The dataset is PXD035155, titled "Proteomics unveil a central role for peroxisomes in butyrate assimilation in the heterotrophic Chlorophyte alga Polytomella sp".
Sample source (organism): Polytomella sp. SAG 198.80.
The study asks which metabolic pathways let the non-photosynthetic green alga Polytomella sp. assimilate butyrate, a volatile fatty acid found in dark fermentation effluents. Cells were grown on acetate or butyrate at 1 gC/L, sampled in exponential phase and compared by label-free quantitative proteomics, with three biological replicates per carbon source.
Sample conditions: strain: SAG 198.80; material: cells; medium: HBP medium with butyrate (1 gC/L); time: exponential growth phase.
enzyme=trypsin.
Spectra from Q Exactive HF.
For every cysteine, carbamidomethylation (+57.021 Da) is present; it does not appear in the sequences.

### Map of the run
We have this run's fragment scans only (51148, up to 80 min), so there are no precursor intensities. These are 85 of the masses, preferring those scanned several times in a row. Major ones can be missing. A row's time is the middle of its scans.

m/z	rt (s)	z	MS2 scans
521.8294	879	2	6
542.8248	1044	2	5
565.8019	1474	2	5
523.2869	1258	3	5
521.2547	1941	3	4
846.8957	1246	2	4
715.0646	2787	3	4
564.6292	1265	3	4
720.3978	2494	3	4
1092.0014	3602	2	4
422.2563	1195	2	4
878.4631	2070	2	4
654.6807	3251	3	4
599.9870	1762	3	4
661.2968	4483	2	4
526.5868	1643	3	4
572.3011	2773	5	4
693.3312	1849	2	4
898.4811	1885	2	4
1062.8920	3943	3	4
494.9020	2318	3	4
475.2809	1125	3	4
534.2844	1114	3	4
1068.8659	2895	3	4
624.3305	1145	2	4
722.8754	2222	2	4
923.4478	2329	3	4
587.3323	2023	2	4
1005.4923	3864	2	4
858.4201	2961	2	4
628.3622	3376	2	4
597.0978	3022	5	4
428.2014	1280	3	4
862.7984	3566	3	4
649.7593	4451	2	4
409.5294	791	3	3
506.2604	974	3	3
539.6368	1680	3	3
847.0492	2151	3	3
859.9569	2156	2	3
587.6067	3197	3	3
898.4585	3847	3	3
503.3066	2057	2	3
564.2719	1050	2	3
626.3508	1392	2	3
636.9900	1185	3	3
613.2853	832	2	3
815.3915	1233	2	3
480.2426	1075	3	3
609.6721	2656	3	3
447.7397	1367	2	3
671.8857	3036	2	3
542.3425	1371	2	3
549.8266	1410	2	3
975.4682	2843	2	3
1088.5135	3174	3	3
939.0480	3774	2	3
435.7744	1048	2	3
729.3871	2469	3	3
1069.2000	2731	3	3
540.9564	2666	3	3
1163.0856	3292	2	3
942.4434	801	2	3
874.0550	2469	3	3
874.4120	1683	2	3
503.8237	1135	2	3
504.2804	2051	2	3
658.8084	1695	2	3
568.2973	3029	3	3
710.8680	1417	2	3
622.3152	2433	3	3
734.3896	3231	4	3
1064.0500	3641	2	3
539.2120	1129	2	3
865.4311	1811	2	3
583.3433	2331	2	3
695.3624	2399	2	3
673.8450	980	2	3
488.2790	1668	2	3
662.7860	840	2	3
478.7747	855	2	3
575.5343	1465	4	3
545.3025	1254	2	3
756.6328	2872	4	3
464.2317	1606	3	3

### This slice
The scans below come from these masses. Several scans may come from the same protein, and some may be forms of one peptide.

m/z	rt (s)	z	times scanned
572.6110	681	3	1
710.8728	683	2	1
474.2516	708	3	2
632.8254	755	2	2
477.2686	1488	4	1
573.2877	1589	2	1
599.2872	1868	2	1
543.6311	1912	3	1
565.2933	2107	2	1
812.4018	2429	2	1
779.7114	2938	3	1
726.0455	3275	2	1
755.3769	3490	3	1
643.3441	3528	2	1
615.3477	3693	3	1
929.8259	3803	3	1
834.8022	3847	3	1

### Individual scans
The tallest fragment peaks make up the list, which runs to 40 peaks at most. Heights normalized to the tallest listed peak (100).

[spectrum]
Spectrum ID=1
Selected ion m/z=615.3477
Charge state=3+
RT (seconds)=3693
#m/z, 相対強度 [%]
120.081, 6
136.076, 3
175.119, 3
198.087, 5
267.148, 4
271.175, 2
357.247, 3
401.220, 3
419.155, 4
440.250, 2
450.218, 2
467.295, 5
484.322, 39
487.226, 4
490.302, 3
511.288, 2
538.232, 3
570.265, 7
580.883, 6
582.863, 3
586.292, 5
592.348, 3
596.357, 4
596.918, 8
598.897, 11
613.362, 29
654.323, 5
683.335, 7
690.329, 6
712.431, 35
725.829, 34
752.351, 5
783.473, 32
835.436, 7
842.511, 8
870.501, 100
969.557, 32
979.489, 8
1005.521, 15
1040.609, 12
Best candidate: GSAAFAVSLAVSAVEPVLR
Est. probability: 0.90
Protein: Alpha-glucan water dikinase phosphohistidine-like domain-containing protein (PPAR00522_LOCUS11336, A0A7S0UXT4, Polytomella parva)
Fragment matches:
immonium F: 120.081
y1: 175.119
b3-H2O: 198.087
y2-NH3: 271.175
y4-NH3: 467.295
y4: 484.322
b6-H2O: 487.226
b7-H2O: 586.292
y5: 613.362
y6: 712.431
y7: 783.473
y8: 870.501
y9: 969.557
y10: 1040.609

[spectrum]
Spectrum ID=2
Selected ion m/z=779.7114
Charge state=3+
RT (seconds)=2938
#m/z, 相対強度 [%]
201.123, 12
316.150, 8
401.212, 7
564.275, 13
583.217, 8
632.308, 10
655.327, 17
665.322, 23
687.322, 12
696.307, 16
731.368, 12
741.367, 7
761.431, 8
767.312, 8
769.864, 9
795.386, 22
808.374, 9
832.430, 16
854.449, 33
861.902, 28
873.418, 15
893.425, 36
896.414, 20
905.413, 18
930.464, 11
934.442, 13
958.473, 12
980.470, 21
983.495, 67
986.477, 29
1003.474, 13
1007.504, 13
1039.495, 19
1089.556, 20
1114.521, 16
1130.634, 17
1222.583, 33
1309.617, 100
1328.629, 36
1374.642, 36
Best candidate: RPGLDMALEMSELDLTYPER selected as M+1
Est. probability: 0.90
Protein: Glucose-6-phosphate 1-dehydrogenase (PPAR00522_LOCUS2443, A0A7S0ULJ0, Polytomella parva)
Fragment matches:
y3: 401.212
y4: 564.275
y5: 665.322
b7: 741.367
b8: 854.449
y7: 893.425
b9: 983.495
b10: 1114.521
y10: 1222.583

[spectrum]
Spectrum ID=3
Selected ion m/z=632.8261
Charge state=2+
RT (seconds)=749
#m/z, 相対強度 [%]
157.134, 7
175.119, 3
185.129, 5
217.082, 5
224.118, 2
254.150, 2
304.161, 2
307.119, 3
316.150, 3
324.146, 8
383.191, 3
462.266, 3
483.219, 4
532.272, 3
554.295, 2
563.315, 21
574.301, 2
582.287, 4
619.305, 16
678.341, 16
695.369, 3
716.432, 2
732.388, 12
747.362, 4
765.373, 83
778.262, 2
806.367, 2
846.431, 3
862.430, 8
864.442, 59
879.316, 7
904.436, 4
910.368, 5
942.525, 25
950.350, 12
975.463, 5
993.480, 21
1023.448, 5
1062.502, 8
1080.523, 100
Best candidate: ALSEVSDTTVSR
Est. probability: 0.99
Protein: Alpha-glucan water dikinase phosphohistidine-like domain-containing protein (PPAR00522_LOCUS11336, A0A7S0UXT4, Polytomella parva)
Fragment matches:
a2: 157.134
y1: 175.119
b2: 185.129
SE internal: 217.082
b3-H2O: 254.150
SEV internal: 316.150
y7 2+: 383.191
y4: 462.266
y5: 563.315
y6: 678.341
y7-H2O: 747.362
y7: 765.373
y8-H2O: 846.431
y8: 864.442
y9: 993.480
y10-H2O: 1062.502
y10: 1080.523

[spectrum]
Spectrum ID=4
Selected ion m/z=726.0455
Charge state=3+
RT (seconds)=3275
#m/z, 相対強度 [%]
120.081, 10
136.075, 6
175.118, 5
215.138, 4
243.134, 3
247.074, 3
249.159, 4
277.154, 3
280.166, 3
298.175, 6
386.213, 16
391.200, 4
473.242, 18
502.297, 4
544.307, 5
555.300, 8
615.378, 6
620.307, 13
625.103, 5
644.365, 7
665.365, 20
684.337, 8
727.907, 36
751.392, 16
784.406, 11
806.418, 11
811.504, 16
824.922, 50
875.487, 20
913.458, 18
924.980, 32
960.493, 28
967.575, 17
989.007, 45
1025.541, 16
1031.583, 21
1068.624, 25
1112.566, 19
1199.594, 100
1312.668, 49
Best candidate: TPGASIFGDLEGMRNELVIR selected as M+1
Est. probability: 0.90
Protein: Glucose-6-phosphate 1-dehydrogenase (PPAR00522_LOCUS2443, A0A7S0ULJ0, Polytomella parva)
Fragment matches:
immonium F: 120.081
y1: 175.118
y9 2+: 544.307
y11 2+: 665.365
y13 2+: 751.392
y14 2+: 824.922
y16 2+: 924.980
y17 2+: 960.493
y18 2+: 989.007

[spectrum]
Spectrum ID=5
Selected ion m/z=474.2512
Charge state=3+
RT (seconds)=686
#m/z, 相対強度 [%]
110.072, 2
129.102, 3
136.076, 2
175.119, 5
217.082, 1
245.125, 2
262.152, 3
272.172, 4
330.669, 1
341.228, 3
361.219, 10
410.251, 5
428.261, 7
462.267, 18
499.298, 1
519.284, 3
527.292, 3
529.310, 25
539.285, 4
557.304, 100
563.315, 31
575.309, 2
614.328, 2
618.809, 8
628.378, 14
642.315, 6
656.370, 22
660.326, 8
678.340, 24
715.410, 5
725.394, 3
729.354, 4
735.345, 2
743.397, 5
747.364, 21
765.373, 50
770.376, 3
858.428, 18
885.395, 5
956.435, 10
Against scan 3, the neutral mass is about 156.09 Da heavier. Recurring here: that scan's y1, y4, y5, y6 and y7. Shifted by that mass: that scan's b2 to 341.228 (b3 here).
Best candidate: RALSEVSDTTVSR
Est. probability: 0.99
Protein: Alpha-glucan water dikinase phosphohistidine-like domain-containing protein (PPAR00522_LOCUS11336, A0A7S0UXT4, Polytomella parva)
Fragment matches:
y1: 175.119
SE internal: 217.082
y2-NH3: 245.125
y2: 262.152
y6-H2O 2+: 330.669
b3: 341.228
y3: 361.219
b4-H2O: 410.251
b4: 428.261
y4: 462.267
a5: 529.310
b5: 557.304
y5: 563.315
a6: 628.378
b6: 656.370
y6-H2O: 660.326
y6: 678.340
a7: 715.410
b7-H2O: 725.394
b7: 743.397
y7-H2O: 747.364
y7: 765.373
b8: 858.428

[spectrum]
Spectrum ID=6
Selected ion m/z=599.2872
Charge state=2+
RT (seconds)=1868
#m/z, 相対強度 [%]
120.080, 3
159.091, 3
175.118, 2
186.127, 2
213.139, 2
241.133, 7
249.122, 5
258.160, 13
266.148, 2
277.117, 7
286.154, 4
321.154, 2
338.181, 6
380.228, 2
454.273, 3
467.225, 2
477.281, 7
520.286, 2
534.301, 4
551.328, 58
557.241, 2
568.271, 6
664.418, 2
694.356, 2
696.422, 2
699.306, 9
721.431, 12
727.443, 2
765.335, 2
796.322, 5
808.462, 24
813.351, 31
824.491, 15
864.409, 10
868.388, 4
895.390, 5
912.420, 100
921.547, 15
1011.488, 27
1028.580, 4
Best candidate: WVVNMTEYR
Est. probability: 0.99
Protein: Alpha-glucan water dikinase phosphohistidine-like domain-containing protein (PPAR00522_LOCUS11336, A0A7S0UXT4, Polytomella parva)
Fragment matches:
immonium W: 159.091
y1: 175.118
a2: 258.160
b2: 286.154
y2-NH3: 321.154
y2: 338.181
y3: 467.225
y4: 568.271
y5: 699.306
y6-NH3: 796.322
y6: 813.351
y7-NH3: 895.390
y7: 912.420
y8: 1011.488

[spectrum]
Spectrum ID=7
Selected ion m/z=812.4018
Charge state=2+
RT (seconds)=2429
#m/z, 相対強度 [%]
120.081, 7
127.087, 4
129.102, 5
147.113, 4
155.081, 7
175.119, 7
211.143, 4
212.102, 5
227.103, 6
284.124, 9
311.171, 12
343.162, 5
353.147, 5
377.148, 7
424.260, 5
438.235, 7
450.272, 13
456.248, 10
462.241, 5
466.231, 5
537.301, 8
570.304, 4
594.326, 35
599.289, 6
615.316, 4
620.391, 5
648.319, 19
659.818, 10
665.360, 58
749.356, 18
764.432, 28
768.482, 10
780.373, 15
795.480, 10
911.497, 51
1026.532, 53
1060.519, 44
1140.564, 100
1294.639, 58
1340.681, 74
Best candidate: GPESLNDFVAGSGFVK
Est. probability: 0.99
Protein: Glucose-6-phosphate 1-dehydrogenase (PPAR00522_LOCUS2443, A0A7S0ULJ0, Polytomella parva)
Fragment matches:
immonium F: 120.081
a2: 127.087
y1-H2O: 129.102
y1: 147.113
b2: 155.081
PE internal: 227.103
b3: 284.124
LND internal: 343.162
b4-H2O: 353.147
NDF internal: 377.148
y4: 450.272
y9 2+: 456.248
b5-H2O: 466.231
y5: 537.301
y6: 594.326
y7: 665.360
y8: 764.432
y9: 911.497
y10: 1026.532
y11: 1140.564
y13: 1340.681

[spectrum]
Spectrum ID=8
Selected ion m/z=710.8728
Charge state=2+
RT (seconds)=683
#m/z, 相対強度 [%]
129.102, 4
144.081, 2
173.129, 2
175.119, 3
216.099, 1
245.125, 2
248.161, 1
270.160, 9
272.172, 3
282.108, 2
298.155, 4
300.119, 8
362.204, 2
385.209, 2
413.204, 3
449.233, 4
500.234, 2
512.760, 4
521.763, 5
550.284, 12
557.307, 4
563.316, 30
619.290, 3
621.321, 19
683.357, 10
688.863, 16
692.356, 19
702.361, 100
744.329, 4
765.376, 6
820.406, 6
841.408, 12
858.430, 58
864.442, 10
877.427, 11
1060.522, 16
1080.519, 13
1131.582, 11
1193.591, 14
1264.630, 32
Same neutral mass as scan 5, at another charge and at about the same time. Recurring here: that scan's b5, b8, y1, y5 and y7.
Best candidate: RALSEVSDTTVSR
Est. probability: 0.99
Protein: Alpha-glucan water dikinase phosphohistidine-like domain-containing protein (PPAR00522_LOCUS11336, A0A7S0UXT4, Polytomella parva)
Fragment matches:
y1: 175.119
y2-NH3: 245.125
b10-H2O 2+: 521.763
b5: 557.307
y5: 563.316
precursor-NH3 2+: 702.361
y7: 765.376
b8-NH3: 841.408
b8: 858.430
y8: 864.442
b10: 1060.522
y10: 1080.519
y11: 1193.591
y12: 1264.630

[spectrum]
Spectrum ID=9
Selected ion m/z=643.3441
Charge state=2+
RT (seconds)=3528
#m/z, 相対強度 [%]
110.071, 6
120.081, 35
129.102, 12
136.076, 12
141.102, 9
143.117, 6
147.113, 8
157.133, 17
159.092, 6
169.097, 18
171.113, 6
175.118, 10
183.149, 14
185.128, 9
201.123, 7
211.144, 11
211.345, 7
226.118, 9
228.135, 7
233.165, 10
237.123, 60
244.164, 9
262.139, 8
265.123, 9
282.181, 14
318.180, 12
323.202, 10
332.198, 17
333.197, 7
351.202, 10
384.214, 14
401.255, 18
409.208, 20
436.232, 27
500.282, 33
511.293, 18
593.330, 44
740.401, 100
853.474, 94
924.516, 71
Best candidate: TYPAIFALFDK
Est. probability: 0.99
Protein: Glucose-6-phosphate 1-dehydrogenase (PPAR00522_LOCUS2443, A0A7S0ULJ0, Polytomella parva)
Fragment matches:
immonium F: 120.081
y1-H2O: 129.102
immonium Y: 136.076
PA-CO internal: 141.102
y1: 147.113
AI-CO internal: 157.133
PA internal: 169.097
AI internal: 185.128
a2: 237.123
y2: 262.139
b2: 265.123
PAI internal: 282.181
AIF internal: 332.198
y3: 409.208
y9 2+: 511.293
y5: 593.330
y6: 740.401
y7: 853.474
y8: 924.516

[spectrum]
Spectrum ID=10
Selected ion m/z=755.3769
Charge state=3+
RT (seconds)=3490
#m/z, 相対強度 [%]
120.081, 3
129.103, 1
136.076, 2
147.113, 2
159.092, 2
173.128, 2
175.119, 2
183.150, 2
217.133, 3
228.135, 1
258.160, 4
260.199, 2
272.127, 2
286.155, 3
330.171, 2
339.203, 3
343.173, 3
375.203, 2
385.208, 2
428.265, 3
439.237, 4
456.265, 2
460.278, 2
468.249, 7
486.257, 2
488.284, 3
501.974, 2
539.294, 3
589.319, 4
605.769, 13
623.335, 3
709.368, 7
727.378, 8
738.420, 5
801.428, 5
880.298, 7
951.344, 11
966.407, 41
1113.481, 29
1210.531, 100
Best candidate: WVGLPSSITLPFGCCEEALK
Est. probability: 0.99
Protein: Alpha-glucan water dikinase phosphohistidine-like domain-containing protein (PPAR00522_LOCUS11336, A0A7S0UXT4, Polytomella parva)
Fragment matches:
immonium F: 120.081
y1-H2O: 129.103
y1: 147.113
immonium W: 159.092
a2: 258.160
y2: 260.199
PSS internal: 272.127
b2: 286.155
b3: 343.173
LPSS internal: 385.208
a4: 428.265
b4: 456.265
y4: 460.278
PSSIT internal: 486.257
y5: 589.319
y10 2+: 605.769
b7-H2O: 709.368
b7: 727.378
y8: 966.407
y9: 1113.481
y10: 1210.531

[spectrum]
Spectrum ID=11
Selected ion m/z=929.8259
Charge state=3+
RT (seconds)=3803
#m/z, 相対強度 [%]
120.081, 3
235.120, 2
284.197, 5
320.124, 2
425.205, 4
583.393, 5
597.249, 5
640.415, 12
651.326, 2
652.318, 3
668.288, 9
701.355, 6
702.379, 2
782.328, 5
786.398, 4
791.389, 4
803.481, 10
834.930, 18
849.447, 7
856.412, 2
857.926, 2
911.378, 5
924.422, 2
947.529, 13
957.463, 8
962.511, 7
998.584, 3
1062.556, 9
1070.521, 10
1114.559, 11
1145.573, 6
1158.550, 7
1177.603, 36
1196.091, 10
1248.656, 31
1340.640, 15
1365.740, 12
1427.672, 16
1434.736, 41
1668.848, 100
Best candidate: IGLLYGQAFGVPHWASQLFAEEVVR
Est. probability: 0.90
Protein: Alpha-glucan water dikinase phosphohistidine-like domain-containing protein (PPAR00522_LOCUS11336, A0A7S0UXT4, Polytomella parva)
Fragment matches:
immonium F: 120.081
PH internal: 235.120
b3: 284.197
y6: 702.379
y13 2+: 786.398
y14 2+: 834.930
y7: 849.447
y8: 962.511
y20 2+: 1114.559
y10: 1177.603
y21 2+: 1196.091
y11: 1248.656
y12: 1434.736
y14: 1668.848
Further peaks fit a co-eluting peptide: KDPVKDYEAVANAIAEVLDNSEYDDGSYGPVLVR (4+), giving y5 583.393, y6 640.415, y7 803.481, y9 947.529, y10 1062.556, y12 1340.640

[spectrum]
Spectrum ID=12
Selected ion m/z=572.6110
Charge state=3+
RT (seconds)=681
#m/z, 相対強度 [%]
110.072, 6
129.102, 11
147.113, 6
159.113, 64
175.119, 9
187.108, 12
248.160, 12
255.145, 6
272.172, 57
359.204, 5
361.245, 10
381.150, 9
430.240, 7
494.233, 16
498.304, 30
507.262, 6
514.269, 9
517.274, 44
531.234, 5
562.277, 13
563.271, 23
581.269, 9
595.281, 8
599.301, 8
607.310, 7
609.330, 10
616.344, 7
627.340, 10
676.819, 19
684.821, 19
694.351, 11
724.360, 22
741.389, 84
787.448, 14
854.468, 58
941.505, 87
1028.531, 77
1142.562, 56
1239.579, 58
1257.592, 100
Best candidate: SVGSQDNSSINEHLTK
Est. probability: 0.99
Protein: Glutaredoxin domain-containing protein (PPAR00522_LOCUS16927, A0A7S0VAP9, Polytomella parva)
Fragment matches:
immonium H: 110.072
y1-H2O: 129.102
y1: 147.113
a2: 159.113
b2: 187.108
y2: 248.160
y3: 361.245
NEH internal: 381.150
INEH internal: 494.233
y4: 498.304
y5-H2O: 609.330
y5: 627.340
y12-NH3 2+: 684.821
y6-NH3: 724.360
y6: 741.389
y7: 854.468
y8: 941.505
y9: 1028.531

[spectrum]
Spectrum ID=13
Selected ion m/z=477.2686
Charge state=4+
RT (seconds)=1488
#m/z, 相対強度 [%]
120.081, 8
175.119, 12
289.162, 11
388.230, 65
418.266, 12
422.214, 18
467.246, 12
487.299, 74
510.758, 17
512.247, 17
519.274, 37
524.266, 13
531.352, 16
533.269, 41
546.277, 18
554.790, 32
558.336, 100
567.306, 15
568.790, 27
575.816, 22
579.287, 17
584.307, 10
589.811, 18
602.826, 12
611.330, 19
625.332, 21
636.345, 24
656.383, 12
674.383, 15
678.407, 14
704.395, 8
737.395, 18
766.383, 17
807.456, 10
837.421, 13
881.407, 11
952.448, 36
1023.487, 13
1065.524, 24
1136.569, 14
Best candidate: AGGHVSKEDALLAVAVVNR
Est. probability: 0.99
Protein: Alpha-glucan water dikinase phosphohistidine-like domain-containing protein (PPAR00522_LOCUS11336, A0A7S0UXT4, Polytomella parva)
Fragment matches:
y1: 175.119
y2: 289.162
y3: 388.230
b5: 422.214
y4: 487.299
b11-H2O 2+: 524.266
b11 2+: 533.269
y5: 558.336
b12 2+: 589.811
b13 2+: 625.332
b8: 766.383
b9: 881.407
b10: 952.448
b11: 1065.524

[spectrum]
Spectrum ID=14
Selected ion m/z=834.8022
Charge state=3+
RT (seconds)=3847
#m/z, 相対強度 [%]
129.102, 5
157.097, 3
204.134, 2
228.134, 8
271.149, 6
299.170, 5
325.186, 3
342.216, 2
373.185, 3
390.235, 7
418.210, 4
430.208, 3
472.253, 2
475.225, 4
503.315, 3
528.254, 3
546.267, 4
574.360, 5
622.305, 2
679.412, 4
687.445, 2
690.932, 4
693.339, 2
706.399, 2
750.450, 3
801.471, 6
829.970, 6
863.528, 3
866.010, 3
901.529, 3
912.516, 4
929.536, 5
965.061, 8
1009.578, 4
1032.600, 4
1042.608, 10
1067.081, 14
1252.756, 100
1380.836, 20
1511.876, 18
Best candidate: GVAAAGFGAAAFMKPLLQNLALSVGK
Est. probability: 0.99
Protein: Alpha-glucan water dikinase phosphohistidine-like domain-containing protein (PPAR00522_LOCUS11336, A0A7S0UXT4, Polytomella parva)
Fragment matches:
a2: 129.102
b2: 157.097
y2: 204.134
b3: 228.134
b4: 299.170
y4: 390.235
y5: 503.315
y6: 574.360
PLLQNL internal: 679.412
y7: 687.445
y13 2+: 690.932
y8: 801.471
y15 2+: 829.970
y9-NH3: 912.516
y9: 929.536
y19 2+: 965.061
y10: 1042.608
y21 2+: 1067.081
y12: 1252.756
y13: 1380.836
y14: 1511.876

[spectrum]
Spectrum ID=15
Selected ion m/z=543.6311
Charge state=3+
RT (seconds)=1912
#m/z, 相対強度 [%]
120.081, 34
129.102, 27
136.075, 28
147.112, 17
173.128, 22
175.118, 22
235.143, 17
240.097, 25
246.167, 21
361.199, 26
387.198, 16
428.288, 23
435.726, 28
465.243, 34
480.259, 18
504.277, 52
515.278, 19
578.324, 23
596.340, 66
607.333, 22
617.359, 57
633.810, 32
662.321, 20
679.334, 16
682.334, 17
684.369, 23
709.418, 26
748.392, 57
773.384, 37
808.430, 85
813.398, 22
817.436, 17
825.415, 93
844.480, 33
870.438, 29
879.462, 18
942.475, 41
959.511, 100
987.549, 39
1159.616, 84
Best candidate: EQIVSIDNIIKDNK
Est. probability: 0.90
Protein: Glutaredoxin domain-containing protein (PPAR00522_LOCUS16927, A0A7S0VAP9, Polytomella parva)
Fragment matches:
y1-H2O: 129.102
y1: 147.112
b2-H2O: 240.097
y8 2+: 480.259
y4: 504.277
y5: 617.359
y7: 844.480
y8: 959.511
y10: 1159.616

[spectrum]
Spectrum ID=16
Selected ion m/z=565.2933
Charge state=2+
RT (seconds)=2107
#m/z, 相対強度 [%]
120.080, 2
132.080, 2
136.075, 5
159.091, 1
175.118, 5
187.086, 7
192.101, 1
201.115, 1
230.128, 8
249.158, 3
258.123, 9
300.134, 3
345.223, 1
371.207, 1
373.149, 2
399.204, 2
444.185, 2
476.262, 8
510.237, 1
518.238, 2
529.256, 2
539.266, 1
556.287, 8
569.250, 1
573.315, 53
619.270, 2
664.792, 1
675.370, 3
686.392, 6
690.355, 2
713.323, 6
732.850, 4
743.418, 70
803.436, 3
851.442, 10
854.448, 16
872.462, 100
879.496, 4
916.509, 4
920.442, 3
Best candidate: AWEGLPMAVR
Est. probability: 0.99
Protein: Alpha-glucan water dikinase phosphohistidine-like domain-containing protein (PPAR00522_LOCUS11336, A0A7S0UXT4, Polytomella parva)
Fragment matches:
immonium W: 159.091
y1: 175.118
a2: 230.128
b2: 258.123
PMA internal: 300.134
y3: 345.223
WEG internal: 373.149
GLPM internal: 399.204
b4: 444.185
y4: 476.262
precursor-H2O 2+: 556.287
y5: 573.315
y6: 686.392
y7: 743.418
y8-H2O: 854.448
y8: 872.462

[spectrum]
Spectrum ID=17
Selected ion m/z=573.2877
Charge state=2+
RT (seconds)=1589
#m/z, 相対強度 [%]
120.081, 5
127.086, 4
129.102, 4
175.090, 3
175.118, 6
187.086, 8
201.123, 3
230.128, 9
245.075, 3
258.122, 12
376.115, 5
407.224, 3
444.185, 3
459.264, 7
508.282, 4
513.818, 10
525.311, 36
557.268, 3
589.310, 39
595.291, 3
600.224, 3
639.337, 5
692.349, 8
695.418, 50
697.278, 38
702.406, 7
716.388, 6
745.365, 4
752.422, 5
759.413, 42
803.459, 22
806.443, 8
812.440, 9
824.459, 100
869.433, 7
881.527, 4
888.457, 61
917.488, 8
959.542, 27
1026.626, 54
Compared with scan 16, the neutral mass is about 15.99 Da heavier. Shared peaks include scan 16's b2, b4 and y1. Moved by the same mass: that scan's y5 to 589.310, y7 to 759.413, y8 to 888.457.
Best candidate: AWEGLPM(ox)AVR
Est. probability: 0.90
Protein: Alpha-glucan water dikinase phosphohistidine-like domain-containing protein (PPAR00522_LOCUS11336, A0A7S0UXT4, Polytomella parva)
Fragment matches:
y1: 175.118
a2: 230.128
b2: 258.122
b4: 444.185
y5-CH4SO: 525.311
b5: 557.268
y5: 589.310
y7-CH4SO: 695.418
y7: 759.413
y8-CH4SO: 824.459
y8: 888.457

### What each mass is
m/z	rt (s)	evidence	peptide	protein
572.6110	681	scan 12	SVGSQDNSSINEHLTK	Glutaredoxin domain-containing protein (A0A7S0VAP9)
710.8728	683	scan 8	RALSEVSDTTVSR	Alpha-glucan water dikinase phosphohistidine-like domain-containing protein (A0A7S0UXT4)
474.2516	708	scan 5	RALSEVSDTTVSR	Alpha-glucan water dikinase phosphohistidine-like domain-containing protein (A0A7S0UXT4)
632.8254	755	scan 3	ALSEVSDTTVSR	Alpha-glucan water dikinase phosphohistidine-like domain-containing protein (A0A7S0UXT4)
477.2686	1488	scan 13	AGGHVSKEDALLAVAVVNR	Alpha-glucan water dikinase phosphohistidine-like domain-containing protein (A0A7S0UXT4)
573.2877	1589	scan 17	AWEGLPM(ox)AVR	Alpha-glucan water dikinase phosphohistidine-like domain-containing protein (A0A7S0UXT4)
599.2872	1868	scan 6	WVVNMTEYR	Alpha-glucan water dikinase phosphohistidine-like domain-containing protein (A0A7S0UXT4)
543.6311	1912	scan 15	EQIVSIDNIIKDNK	Glutaredoxin domain-containing protein (A0A7S0VAP9)
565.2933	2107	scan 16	AWEGLPMAVR	Alpha-glucan water dikinase phosphohistidine-like domain-containing protein (A0A7S0UXT4)
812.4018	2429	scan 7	GPESLNDFVAGSGFVK	Glucose-6-phosphate 1-dehydrogenase (A0A7S0ULJ0)
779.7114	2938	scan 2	RPGLDMALEMSELDLTYPER selected as M+1	Glucose-6-phosphate 1-dehydrogenase (A0A7S0ULJ0)
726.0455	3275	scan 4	TPGASIFGDLEGMRNELVIR selected as M+1	Glucose-6-phosphate 1-dehydrogenase (A0A7S0ULJ0)
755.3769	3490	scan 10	WVGLPSSITLPFGCCEEALK	Alpha-glucan water dikinase phosphohistidine-like domain-containing protein (A0A7S0UXT4)
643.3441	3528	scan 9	TYPAIFALFDK	Glucose-6-phosphate 1-dehydrogenase (A0A7S0ULJ0)
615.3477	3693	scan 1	GSAAFAVSLAVSAVEPVLR	Alpha-glucan water dikinase phosphohistidine-like domain-containing protein (A0A7S0UXT4)
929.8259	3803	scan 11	IGLLYGQAFGVPHWASQLFAEEVVR	Alpha-glucan water dikinase phosphohistidine-like domain-containing protein (A0A7S0UXT4)
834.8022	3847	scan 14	GVAAAGFGAAAFMKPLLQNLALSVGK	Alpha-glucan water dikinase phosphohistidine-like domain-containing protein (A0A7S0UXT4)

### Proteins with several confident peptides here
- Scans 1, 3, 5, 6, 8, 10, 11, 13, 14, 16 and 17: 9 peptides of Alpha-glucan water dikinase phosphohistidine-like domain-containing protein (PPAR00522_LOCUS11336, A0A7S0UXT4, Polytomella parva). These scans cover residues 5-30, 40-68, 71-83, 87-130, 303-311 and 332-351 of its 396 residues.
- Scans 2, 4, 7 and 9: 4 peptides of Glucose-6-phosphate 1-dehydrogenase (PPAR00522_LOCUS2443, A0A7S0ULJ0, Polytomella parva). These scans cover residues 221-231, 592-611, 626-645 and 706-721 of its 746 residues.
- Scans 12 and 15: 2 peptides of Glutaredoxin domain-containing protein (PPAR00522_LOCUS16927, A0A7S0VAP9, Polytomella parva). These scans cover residues 64-93 of its 179 residues.